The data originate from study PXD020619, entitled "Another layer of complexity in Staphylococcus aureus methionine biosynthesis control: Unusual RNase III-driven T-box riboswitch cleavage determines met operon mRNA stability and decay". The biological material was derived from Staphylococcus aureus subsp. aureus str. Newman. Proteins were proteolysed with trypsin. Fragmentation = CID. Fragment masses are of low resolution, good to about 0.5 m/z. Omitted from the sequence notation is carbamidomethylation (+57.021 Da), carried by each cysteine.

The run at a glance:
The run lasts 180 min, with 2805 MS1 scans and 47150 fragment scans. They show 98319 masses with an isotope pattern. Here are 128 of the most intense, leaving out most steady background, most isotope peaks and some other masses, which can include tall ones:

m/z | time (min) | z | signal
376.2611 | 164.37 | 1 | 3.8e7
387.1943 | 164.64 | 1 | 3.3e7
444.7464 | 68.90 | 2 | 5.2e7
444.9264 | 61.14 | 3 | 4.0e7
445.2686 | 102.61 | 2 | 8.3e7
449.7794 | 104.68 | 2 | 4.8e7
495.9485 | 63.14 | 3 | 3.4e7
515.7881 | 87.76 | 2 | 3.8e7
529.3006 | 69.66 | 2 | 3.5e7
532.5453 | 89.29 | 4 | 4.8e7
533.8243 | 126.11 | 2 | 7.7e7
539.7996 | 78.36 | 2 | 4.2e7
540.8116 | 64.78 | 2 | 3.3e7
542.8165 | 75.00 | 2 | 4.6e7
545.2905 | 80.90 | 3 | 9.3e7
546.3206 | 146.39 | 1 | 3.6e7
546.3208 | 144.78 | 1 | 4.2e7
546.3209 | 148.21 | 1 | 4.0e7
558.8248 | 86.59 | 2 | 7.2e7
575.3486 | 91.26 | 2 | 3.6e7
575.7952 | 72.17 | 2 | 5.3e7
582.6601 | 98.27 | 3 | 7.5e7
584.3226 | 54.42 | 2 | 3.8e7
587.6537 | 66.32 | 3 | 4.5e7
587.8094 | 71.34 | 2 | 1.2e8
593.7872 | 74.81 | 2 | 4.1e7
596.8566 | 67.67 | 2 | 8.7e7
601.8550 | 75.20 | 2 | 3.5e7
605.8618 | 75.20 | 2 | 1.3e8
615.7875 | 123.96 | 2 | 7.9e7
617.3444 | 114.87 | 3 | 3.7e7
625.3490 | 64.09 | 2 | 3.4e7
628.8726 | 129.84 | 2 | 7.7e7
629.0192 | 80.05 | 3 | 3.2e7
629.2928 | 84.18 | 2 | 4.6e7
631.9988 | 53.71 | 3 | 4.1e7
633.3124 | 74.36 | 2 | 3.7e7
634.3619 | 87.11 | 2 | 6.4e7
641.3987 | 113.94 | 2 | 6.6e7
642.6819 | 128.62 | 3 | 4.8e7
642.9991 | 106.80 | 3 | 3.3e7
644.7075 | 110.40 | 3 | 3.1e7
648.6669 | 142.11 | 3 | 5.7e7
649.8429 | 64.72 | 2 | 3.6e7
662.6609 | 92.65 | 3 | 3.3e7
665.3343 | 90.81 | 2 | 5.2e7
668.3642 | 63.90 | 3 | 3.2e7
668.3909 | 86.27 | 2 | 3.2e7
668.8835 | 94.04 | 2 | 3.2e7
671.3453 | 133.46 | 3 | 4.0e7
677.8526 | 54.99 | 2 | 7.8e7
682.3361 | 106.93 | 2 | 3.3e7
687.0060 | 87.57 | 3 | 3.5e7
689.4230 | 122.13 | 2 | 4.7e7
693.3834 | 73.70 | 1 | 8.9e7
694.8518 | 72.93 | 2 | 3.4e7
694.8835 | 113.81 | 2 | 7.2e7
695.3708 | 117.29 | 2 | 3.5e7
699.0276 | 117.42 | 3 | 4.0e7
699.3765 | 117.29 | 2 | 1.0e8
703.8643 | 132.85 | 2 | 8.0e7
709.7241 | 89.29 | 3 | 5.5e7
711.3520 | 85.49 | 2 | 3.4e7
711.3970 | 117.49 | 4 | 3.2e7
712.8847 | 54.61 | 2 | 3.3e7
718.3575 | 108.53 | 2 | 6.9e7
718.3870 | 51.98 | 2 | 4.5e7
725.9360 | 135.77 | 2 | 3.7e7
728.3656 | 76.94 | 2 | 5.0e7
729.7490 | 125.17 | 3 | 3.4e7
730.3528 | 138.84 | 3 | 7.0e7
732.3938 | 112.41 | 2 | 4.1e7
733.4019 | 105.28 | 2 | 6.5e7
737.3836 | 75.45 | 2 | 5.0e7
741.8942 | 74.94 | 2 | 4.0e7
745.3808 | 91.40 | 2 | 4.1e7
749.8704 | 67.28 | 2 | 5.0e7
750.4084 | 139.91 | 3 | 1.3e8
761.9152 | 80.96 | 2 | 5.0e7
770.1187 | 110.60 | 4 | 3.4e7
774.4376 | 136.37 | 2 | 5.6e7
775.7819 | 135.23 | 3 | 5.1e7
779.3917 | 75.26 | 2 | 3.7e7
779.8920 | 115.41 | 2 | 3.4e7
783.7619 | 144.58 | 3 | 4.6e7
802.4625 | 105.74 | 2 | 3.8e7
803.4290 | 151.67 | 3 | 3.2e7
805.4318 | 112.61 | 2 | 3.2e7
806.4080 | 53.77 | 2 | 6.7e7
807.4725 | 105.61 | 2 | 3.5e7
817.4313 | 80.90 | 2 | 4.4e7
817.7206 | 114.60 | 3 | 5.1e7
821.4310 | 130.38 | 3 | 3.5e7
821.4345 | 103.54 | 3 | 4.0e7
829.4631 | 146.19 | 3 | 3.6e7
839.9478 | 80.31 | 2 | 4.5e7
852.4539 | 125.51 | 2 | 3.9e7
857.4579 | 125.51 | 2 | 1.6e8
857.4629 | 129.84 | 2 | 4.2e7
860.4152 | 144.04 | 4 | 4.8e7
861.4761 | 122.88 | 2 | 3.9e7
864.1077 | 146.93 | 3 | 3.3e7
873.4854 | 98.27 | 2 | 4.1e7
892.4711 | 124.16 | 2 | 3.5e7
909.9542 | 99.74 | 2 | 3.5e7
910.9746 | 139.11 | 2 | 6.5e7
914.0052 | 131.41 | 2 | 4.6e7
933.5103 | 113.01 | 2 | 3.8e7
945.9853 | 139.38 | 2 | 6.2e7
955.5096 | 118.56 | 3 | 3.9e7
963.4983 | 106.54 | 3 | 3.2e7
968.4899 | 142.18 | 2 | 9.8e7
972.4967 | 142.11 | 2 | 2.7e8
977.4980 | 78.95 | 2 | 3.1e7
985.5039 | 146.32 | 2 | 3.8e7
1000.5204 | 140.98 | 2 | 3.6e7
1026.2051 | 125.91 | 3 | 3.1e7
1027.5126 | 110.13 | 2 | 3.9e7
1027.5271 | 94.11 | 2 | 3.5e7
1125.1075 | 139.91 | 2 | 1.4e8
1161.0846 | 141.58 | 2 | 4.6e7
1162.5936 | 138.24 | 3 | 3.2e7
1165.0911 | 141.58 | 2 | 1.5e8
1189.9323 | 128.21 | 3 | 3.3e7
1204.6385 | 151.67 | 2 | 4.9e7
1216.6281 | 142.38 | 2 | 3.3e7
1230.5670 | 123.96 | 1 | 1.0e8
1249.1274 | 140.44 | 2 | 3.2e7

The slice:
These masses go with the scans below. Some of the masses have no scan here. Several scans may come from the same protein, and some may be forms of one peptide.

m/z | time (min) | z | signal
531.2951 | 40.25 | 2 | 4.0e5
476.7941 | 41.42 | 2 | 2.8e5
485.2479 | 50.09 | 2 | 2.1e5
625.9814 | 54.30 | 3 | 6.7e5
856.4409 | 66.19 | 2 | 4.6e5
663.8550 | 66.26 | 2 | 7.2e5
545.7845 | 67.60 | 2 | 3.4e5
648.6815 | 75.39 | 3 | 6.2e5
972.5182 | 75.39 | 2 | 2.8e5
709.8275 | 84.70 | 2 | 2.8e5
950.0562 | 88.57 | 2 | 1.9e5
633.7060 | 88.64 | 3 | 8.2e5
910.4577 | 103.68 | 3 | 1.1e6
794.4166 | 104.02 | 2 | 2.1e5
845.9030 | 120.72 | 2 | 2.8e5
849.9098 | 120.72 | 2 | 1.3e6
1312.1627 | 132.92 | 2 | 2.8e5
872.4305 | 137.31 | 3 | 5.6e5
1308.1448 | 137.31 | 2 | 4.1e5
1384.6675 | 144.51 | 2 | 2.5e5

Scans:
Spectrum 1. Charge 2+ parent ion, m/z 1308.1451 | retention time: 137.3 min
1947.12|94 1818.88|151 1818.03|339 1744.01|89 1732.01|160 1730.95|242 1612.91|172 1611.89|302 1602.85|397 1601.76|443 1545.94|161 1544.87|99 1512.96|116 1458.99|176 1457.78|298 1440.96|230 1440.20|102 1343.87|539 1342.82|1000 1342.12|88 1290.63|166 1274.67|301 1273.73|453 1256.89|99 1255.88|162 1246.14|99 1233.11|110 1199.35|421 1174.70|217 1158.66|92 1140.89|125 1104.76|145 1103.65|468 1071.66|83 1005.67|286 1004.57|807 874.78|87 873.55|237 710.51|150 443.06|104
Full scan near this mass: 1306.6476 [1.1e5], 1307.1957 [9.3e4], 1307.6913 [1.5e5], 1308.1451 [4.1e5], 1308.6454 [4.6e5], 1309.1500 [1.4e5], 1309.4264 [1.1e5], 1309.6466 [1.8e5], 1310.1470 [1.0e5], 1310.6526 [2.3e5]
Leading candidate: VGVDVISQSEGSDPAAVMYDAINAAK[Label:13C(6)15N(2)], 0.90
Annotated peaks: y7 = 710.51; y8 = 873.55; y9 = 1004.57; y9+i = 1005.67; b11 = 1071.66; y10 = 1103.65; y10+i = 1104.76; b12 = 1158.66; y11 = 1174.70; b13 = 1273.73; b13+i = 1274.67; y13 = 1342.82; y13+i = 1343.87; y14 = 1457.78; b16 = 1512.96; y15 = 1544.87; y16 = 1601.76; y16+i = 1602.85; b17 = 1611.89; b17+i = 1612.91; y17 = 1730.95; y17+i = 1732.01; y18 = 1818.03; y18+i = 1818.88

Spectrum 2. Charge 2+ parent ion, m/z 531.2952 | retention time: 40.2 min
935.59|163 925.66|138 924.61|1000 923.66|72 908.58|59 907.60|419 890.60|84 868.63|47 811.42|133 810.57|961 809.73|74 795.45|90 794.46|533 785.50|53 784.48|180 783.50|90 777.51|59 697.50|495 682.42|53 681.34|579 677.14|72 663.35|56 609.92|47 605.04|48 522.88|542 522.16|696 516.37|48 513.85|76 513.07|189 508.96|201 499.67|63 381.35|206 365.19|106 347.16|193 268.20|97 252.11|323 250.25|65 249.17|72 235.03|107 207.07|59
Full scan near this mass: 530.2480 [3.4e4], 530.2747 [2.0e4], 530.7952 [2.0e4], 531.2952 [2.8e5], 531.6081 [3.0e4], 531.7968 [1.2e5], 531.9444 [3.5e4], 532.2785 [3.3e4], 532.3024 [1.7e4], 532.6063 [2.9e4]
Leading candidate: HNISNDIIK[Label:13C(6)15N(2)], 0.99
Annotated peaks: b2-NH3 = 235.03; b2 = 252.11; y2 = 268.20; b3-H2O = 347.16; b3 = 365.19; y3 = 381.35; p-H2O(2+) = 522.16; b6-H2O = 663.35; b6 = 681.34; b6+i = 682.42; y6 = 697.50; b7-NH3 = 777.51; b7 = 794.46; b7+i = 795.45; y7 = 810.57; y7+i = 811.42; b8-NH3 = 890.60; b8 = 907.60; b8+i = 908.58; y8 = 924.61; y8+i = 925.66

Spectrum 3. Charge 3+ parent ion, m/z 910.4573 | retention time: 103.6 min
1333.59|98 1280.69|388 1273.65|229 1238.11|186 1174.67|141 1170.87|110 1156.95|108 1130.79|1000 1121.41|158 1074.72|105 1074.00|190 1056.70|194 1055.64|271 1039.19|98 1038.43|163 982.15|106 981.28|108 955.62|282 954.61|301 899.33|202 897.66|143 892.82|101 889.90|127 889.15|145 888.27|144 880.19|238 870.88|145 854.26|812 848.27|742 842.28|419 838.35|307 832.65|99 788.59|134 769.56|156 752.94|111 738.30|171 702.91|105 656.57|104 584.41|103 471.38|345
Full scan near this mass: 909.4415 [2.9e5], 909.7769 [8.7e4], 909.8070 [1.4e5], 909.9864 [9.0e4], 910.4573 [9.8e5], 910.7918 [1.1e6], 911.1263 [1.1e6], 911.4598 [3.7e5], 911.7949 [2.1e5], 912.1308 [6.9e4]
Leading candidate: AVPDAPHEALLCLDATTGQNALSQAR[Label:13C(6)15N(4)], 0.90
Annotated peaks: y4 = 471.38; y5 = 584.41; y7 = 769.56; b16(2+) = 838.35; y8 = 897.66; y9 = 954.61; b19(2+) = 981.28; b20(2+) = 1038.43; y10 = 1055.64; y10+i = 1056.70; b21(2+) = 1074.00

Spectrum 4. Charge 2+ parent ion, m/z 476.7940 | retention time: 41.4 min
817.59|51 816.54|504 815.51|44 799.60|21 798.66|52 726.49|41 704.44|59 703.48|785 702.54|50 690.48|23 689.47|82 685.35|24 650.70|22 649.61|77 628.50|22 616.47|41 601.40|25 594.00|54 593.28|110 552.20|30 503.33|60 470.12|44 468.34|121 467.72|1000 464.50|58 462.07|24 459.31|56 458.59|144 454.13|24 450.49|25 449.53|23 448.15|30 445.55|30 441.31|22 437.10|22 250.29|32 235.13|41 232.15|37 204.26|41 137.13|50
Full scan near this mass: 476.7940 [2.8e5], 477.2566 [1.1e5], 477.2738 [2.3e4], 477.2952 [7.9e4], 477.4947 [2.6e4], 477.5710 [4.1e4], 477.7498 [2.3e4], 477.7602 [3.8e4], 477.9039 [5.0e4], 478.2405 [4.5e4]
Leading candidate: K[Label:13C(6)15N(2)]ISLSNFK[Label:13C(6)15N(2)], 0.99
Annotated peaks: y1-H2O = 137.13; b2 = 250.29; b4 = 450.49; p-H2O(2+) = 467.72; y4 = 503.33; y5 = 616.47; y6 = 703.48; y6+i = 704.44; y7 = 816.54; y7+i = 817.59

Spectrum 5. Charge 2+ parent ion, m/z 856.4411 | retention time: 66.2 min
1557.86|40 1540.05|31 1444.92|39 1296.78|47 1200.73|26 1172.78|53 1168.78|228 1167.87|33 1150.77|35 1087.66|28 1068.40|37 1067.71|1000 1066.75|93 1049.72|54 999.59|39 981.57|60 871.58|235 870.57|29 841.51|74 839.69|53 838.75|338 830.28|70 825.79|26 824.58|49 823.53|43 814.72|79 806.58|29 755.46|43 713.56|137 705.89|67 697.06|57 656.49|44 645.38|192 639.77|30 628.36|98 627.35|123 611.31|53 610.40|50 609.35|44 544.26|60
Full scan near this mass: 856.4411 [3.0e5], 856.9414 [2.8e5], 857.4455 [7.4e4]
Leading candidate: SDVNQTPVGTGPYQIK[Label:13C(6)15N(2)], 0.99
Annotated peaks: b5 = 544.26; b6-H2O = 627.35; b6 = 645.38; y5 = 656.49; y13(2+) = 705.89; y6 = 713.56; y14(2+) = 755.46; b8-H2O = 823.53; b8-NH3 = 824.58; b8 = 841.51; a9 = 870.57; y8 = 871.58; b10-H2O = 981.57; b10 = 999.59; y10-H2O = 1049.72; y10 = 1067.71; y11-H2O = 1150.77; y11 = 1168.78; y12 = 1296.78; b15 = 1557.86

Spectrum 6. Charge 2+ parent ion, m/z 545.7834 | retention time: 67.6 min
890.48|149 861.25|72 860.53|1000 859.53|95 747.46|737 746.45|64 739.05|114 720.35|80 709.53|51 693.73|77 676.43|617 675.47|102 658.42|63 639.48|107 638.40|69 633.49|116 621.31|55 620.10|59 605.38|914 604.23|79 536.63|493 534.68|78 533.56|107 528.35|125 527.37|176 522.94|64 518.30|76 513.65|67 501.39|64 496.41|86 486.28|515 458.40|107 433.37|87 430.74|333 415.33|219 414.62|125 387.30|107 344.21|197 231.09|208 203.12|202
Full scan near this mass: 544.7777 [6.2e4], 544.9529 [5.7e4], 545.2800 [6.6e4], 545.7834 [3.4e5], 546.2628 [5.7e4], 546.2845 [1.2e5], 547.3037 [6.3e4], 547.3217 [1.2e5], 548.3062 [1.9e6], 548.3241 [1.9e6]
Leading candidate: VMLAAGDTFR[Label:13C(6)15N(4)], 0.99
Annotated peaks: a2 = 203.12; b2 = 231.09; b3 = 344.21; a4 = 387.30; b4 = 415.33; y8(2+) = 430.74; y3 = 433.37; a5 = 458.40; b5 = 486.28; y9(2+) = 496.41; p-H2O(2+) = 536.63; y5 = 605.38; y6 = 676.43; y7 = 747.46; y8 = 860.53

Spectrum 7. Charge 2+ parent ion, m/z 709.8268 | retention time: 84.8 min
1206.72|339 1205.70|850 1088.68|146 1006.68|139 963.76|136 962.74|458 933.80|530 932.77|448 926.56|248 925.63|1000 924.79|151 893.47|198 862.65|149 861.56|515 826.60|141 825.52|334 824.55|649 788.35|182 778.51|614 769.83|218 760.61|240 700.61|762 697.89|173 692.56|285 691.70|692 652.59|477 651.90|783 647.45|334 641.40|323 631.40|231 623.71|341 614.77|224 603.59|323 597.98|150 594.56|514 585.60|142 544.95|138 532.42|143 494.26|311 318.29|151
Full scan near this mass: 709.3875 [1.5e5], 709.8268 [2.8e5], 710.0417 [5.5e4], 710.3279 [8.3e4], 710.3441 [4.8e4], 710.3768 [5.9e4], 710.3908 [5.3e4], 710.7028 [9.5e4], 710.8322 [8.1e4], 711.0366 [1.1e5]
Leading candidate: GDTGYFFNQAYK[Label:13C(6)15N(2)], 0.99
Annotated peaks: y2 = 318.29; b5 = 494.26; y8(2+) = 544.95; y5 = 631.40; b6 = 641.40; p-H2O(2+) = 700.61; y6 = 778.51; b7 = 788.35; y7 = 925.63; y7+i = 926.56; y8 = 1088.68

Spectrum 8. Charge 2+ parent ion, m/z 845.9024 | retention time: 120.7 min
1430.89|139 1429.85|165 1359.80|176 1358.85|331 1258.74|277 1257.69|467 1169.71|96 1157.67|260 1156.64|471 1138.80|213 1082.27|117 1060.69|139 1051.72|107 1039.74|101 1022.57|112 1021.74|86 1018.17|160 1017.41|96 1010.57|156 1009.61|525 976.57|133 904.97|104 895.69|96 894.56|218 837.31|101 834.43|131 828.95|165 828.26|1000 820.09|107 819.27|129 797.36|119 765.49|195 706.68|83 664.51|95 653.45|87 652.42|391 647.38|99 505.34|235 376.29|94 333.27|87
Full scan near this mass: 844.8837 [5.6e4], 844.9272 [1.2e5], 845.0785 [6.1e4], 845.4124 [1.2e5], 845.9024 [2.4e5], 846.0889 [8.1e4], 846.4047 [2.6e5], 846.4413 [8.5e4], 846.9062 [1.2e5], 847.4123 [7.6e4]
Leading candidate: FNATTFDELFEQTK, 0.99
Annotated peaks: b3 = 333.27; y3 = 376.29; y4 = 505.34; y5 = 652.42; y5+i = 653.45; b6-H2O = 664.51; y6 = 765.49; b7 = 797.36; p-H2O(2+) = 837.31; y7 = 894.56; y7+i = 895.69; y8 = 1009.61; y8+i = 1010.57; b9-NH3 = 1022.57; y9 = 1156.64; y9+i = 1157.67; y10 = 1257.69; y10+i = 1258.74; y11 = 1358.85; y11+i = 1359.80; y12 = 1429.85; y12+i = 1430.89

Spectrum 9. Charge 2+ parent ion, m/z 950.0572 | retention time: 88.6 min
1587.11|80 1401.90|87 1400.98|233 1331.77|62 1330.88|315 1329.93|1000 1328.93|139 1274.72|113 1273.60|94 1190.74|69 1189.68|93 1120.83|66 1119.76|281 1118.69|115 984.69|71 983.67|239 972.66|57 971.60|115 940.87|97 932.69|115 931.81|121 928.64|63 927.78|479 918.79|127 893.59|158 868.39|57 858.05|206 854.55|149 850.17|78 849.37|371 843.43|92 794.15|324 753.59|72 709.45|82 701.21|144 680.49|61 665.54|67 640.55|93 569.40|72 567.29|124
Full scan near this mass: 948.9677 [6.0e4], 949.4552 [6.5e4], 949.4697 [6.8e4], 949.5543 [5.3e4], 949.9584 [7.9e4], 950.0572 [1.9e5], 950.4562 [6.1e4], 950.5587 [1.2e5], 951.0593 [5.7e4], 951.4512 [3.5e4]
Leading candidate: LAQGEAPIK[Label:13C(6)15N(2)]ETLAASLIR[Label:13C(6)15N(4)], 0.99
Annotated peaks: y5 = 569.40; y6 = 640.55; y12(2+) = 665.54; y13(2+) = 701.21; y7 = 753.59; y15(2+) = 794.15; y16-H2O(2+) or b17-H2O(2+) = 849.37; y8 = 854.55; y16(2+) or b17(2+) = 858.05; y17(2+) = 893.59; y9 = 983.67; y9+i = 984.69; a11 = 1118.69; y10 = 1119.76; y10+i = 1120.83; y12 = 1329.93; y13 = 1400.98; b14 = 1401.90; y15 = 1587.11

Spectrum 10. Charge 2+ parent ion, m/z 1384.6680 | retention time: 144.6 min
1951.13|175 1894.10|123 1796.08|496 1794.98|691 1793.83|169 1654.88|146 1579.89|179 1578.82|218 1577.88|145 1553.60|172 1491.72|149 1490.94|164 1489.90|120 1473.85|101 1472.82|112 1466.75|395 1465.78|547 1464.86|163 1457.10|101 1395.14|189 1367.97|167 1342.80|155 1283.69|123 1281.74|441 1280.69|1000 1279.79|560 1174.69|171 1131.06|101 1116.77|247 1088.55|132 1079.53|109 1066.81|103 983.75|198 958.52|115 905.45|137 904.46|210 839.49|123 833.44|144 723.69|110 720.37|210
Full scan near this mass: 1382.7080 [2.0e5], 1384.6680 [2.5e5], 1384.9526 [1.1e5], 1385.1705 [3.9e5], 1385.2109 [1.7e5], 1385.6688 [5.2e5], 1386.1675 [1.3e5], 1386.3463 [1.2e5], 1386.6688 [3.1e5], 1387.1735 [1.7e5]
Leading candidate: TNSAYPELVSELANPFMAIYDTDAK[Label:13C(6)15N(2)], 0.90
Annotated peaks: y6 = 720.37; y7 = 833.44; y8 = 904.46; y8+i = 905.45; b9-NH3 = 958.52; y20(2+) = 1116.77; b11-NH3 = 1174.69; y11 = 1279.79; y13 = 1464.86; b14-NH3 = 1472.82; b14-NH3+i = 1473.85; b14 = 1489.90; y14 = 1577.88; y16 = 1793.83

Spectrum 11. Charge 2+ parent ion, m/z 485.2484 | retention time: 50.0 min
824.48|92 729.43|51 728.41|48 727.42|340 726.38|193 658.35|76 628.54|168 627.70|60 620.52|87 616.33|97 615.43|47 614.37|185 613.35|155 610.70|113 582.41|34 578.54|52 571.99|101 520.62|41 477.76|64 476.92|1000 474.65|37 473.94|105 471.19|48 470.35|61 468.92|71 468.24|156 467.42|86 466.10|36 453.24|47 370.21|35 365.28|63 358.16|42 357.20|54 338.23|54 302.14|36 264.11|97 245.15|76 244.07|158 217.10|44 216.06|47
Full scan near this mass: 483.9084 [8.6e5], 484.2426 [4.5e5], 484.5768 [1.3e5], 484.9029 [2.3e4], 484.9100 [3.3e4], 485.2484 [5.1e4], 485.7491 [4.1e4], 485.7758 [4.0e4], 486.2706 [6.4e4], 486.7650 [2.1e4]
Leading candidate: GWLNESGAK[Label:13C(6)15N(2)], 0.98
Annotated peaks: a2 = 216.06; b2 = 244.07; b3 = 357.20; y4 = 370.21; b4-H2O = 453.24; b5-H2O = 582.41; y6 = 613.35; y7 = 726.38; b7-NH3 = 727.42; b7-NH3+i = 728.41

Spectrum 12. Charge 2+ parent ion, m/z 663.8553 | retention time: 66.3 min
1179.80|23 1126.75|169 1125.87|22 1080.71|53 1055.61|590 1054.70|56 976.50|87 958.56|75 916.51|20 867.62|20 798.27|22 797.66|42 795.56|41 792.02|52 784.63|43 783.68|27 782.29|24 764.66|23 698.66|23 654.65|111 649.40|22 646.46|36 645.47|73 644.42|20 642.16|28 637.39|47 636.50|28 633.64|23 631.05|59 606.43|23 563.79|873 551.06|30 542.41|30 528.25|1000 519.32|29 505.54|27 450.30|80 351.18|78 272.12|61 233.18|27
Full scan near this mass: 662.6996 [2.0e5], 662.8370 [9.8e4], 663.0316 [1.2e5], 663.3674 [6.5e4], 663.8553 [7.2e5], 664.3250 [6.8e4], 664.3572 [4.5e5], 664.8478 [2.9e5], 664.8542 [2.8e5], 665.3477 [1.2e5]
Leading candidate: SIAPYETDVPVK[Label:13C(6)15N(2)], 0.99
Annotated peaks: b3 = 272.12; y4 = 450.30; y9(2+) = 528.25; y10(2+) = 563.79; y6-NH3 = 649.40; p-H2O(2+) = 654.65; y7 = 795.56; b9 = 976.50; y9 = 1055.61; y10 = 1126.75

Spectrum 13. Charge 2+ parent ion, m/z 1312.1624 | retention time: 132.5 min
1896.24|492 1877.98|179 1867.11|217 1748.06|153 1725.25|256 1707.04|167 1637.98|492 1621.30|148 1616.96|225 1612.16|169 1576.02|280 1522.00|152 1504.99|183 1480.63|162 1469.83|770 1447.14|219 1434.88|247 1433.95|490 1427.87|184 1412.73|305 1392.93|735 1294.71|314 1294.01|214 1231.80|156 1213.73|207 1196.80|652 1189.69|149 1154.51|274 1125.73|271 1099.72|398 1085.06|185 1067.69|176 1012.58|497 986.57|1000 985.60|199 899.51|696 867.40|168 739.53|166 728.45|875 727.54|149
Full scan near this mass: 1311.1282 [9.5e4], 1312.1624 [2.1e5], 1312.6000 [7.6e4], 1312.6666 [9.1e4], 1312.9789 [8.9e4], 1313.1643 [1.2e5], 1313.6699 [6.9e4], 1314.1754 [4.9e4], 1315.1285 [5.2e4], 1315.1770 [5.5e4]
Leading candidate: DVNTLTIDTEEPVALIGNPPYGER[Label:13C(6)15N(4)], 0.90
Annotated peaks: y6 = 728.45; b7-H2O = 739.53; y8 = 899.51; y9 = 1012.58; y10 = 1125.73; y11 = 1196.80; b11-H2O = 1213.73; b11 = 1231.80; y13 = 1392.93; b13 = 1427.87; y14-NH3 = 1504.99; y14 = 1522.00; b15 = 1612.16; b16-H2O = 1707.04; b16 = 1725.25; y17 = 1867.11; b18-H2O = 1877.98; b18 = 1896.24

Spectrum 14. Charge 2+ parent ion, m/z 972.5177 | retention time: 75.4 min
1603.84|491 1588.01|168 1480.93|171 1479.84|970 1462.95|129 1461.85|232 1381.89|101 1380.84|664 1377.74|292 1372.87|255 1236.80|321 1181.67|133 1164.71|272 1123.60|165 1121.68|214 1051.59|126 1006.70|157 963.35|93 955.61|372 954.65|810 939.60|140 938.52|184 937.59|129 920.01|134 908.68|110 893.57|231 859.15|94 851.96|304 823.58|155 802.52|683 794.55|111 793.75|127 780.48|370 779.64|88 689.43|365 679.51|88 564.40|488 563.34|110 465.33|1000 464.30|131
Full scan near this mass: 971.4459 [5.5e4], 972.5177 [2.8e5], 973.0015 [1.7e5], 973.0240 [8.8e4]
Leading candidate: NLESQK[Label:13C(6)15N(2)]DDLITDVPVNK[Label:13C(6)15N(2)], 0.99
Annotated peaks: y4 = 465.33; y5 = 564.40; y6 = 679.51; y7 = 780.48; b7 = 823.58; y15(2+) = 859.15; y8 = 893.57; b8 = 938.52; b8+i = 939.60; y9 = 1006.70; b9 = 1051.59; y10 = 1121.68; b10 = 1164.71; y11 = 1236.80; y12 = 1372.87; b12 = 1380.84; b12+i = 1381.89; b13-H2O = 1461.85; b13-H2O+i = 1462.95; b13 = 1479.84; b13+i = 1480.93; y14 = 1588.01

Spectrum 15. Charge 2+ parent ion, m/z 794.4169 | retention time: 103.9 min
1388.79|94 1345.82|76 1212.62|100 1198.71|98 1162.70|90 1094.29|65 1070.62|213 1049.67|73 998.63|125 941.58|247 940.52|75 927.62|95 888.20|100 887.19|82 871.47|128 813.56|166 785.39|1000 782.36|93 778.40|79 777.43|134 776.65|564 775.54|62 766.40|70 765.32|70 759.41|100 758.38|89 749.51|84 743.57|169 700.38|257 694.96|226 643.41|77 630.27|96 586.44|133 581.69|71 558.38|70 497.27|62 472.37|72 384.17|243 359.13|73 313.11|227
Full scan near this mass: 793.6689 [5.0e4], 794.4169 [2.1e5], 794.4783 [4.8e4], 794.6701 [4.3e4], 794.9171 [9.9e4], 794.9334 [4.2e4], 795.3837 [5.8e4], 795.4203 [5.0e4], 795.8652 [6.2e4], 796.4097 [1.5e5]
Leading candidate: QNFQEQLNNLIAR, 0.99
Annotated peaks: y3 = 359.13; y4 = 472.37; y5 = 586.44; b5-NH3 = 630.27; y6 = 700.38; b6-NH3 = 758.38; b6 = 775.54; p-H2O(2+) = 785.39; y7 = 813.56; b7-NH3 = 871.47; y8 = 941.58; y9 = 1070.62; y10 = 1198.71; b10-NH3 = 1212.62; y11 = 1345.82

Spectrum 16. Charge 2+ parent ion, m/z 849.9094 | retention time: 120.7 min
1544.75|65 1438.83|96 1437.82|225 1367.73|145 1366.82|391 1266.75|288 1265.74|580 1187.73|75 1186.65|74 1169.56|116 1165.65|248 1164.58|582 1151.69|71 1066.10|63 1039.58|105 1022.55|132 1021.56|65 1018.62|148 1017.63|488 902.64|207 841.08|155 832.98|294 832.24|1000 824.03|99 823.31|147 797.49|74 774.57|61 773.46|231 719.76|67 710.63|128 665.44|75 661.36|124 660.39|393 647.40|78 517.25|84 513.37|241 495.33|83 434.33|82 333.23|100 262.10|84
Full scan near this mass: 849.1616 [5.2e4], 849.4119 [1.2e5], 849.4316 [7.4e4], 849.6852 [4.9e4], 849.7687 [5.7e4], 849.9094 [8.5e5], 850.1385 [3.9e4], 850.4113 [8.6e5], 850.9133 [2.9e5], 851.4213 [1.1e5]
Compared with scan 8, the neutral mass is about 8.01 Da heavier. The peaks in common include that scan's b3 and b7. Moved by the same mass: scan 8's y4 to 513.37, y5 to 660.39, y6 to 773.46, y7 to 902.64, y8 to 1017.63.
Leading candidate: FNATTFDELFEQTK[Label:13C(6)15N(2)], 0.99
Annotated peaks: b2 = 262.10; b3 = 333.23; b4 = 434.33; y4-H2O = 495.33; y4 = 513.37; b5-H2O = 517.25; y5 = 660.39; y5+i = 661.36; b6-NH3 = 665.44; y12-H2O(2+) = 710.63; y12(2+) = 719.76; y6 = 773.46; y6+i = 774.57; b7 = 797.49; p-H2O(2+) = 841.08; y7 = 902.64; y8 = 1017.63; y8+i = 1018.62; b9-H2O = 1021.56; b9-NH3 = 1022.55; b9 = 1039.58; y9 = 1164.58; y9+i = 1165.65; b10-NH3 = 1169.56; b10 = 1186.65; y10 = 1265.74; y10+i = 1266.75; y11 = 1366.82; y11+i = 1367.73; y12 = 1437.82; y12+i = 1438.83; b13 = 1544.75

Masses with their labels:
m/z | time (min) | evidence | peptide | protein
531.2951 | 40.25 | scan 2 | HNISNDIIK[Label:13C(6)15N(2)] | ABC transporter, substrate-binding protein (A0A0H3KDN6)
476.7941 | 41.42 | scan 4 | K[Label:13C(6)15N(2)]ISLSNFK[Label:13C(6)15N(2)] | ABC transporter, substrate-binding protein (A0A0H3KDN6)
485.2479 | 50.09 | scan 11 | GWLNESGAK[Label:13C(6)15N(2)] | Uncharacterized protein (A0A0H3KCS1)
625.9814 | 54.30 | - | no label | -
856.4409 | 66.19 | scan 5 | SDVNQTPVGTGPYQIK[Label:13C(6)15N(2)] | ABC transporter, substrate-binding protein (A0A0H3KDN6)
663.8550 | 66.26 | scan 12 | SIAPYETDVPVK[Label:13C(6)15N(2)] | ABC transporter, substrate-binding protein (A0A0H3KDN6)
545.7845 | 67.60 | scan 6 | VMLAAGDTFR[Label:13C(6)15N(4)] | ftsY
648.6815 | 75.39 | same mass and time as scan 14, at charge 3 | NLESQK[Label:13C(6)15N(2)]DDLITDVPVNK[Label:13C(6)15N(2)] | ABC transporter, substrate-binding protein (A0A0H3KDN6)
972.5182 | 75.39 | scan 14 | NLESQK[Label:13C(6)15N(2)]DDLITDVPVNK[Label:13C(6)15N(2)] | ABC transporter, substrate-binding protein (A0A0H3KDN6)
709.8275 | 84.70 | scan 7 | GDTGYFFNQAYK[Label:13C(6)15N(2)] | ABC transporter, substrate-binding protein (A0A0H3KDN6)
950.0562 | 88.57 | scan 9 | LAQGEAPIK[Label:13C(6)15N(2)]ETLAASLIR[Label:13C(6)15N(4)] | Uncharacterized protein (A0A0H3KCS1)
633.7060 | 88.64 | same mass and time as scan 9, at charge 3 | LAQGEAPIK[Label:13C(6)15N(2)]ETLAASLIR[Label:13C(6)15N(4)] | Uncharacterized protein (A0A0H3KCS1)
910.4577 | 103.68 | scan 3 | AVPDAPHEALLCLDATTGQNALSQAR[Label:13C(6)15N(4)] | ftsY
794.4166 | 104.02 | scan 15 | QNFQEQLNNLIAR | ftsY
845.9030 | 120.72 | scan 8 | FNATTFDELFEQTK | Uncharacterized protein (A0A0H3KCS1)
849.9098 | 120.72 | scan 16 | FNATTFDELFEQTK[Label:13C(6)15N(2)] | Uncharacterized protein (A0A0H3KCS1)
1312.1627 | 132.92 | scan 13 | DVNTLTIDTEEPVALIGNPPYGER[Label:13C(6)15N(4)] | Uncharacterized protein (A0A0H3KCS1)
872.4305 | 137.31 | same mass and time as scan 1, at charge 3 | VGVDVISQSEGSDPAAVMYDAINAAK[Label:13C(6)15N(2)] | ftsY
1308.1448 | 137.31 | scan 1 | VGVDVISQSEGSDPAAVMYDAINAAK[Label:13C(6)15N(2)] | ftsY
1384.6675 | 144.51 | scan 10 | TNSAYPELVSELANPFMAIYDTDAK[Label:13C(6)15N(2)] | ABC transporter, substrate-binding protein (A0A0H3KDN6)

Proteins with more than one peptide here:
- Scans 1, 3, 6 and 15: 4 peptides of Signal recognition particle receptor FtsY (ftsY, A0A0H3KG31). These scans cover residues 97-109, 217-226, 240-265 and 300-325 of its 416 residues.
- Scans 2, 4, 5, 7, 10, 12 and 14: 7 peptides of ABC transporter, substrate-binding protein (NWMN_0173, A0A0H3KDN6). These scans cover residues 39-50, 137-177, 184-191, 217-233, 395-406 and 438-446 of its 491 residues.
- Scans 8, 9, 11, 13 and 16: 4 peptides of Uncharacterized protein (NWMN_1354, A0A0H3KCS1). These scans cover residues 63-76, 127-135, 165-182 and 285-308 of its 381 residues.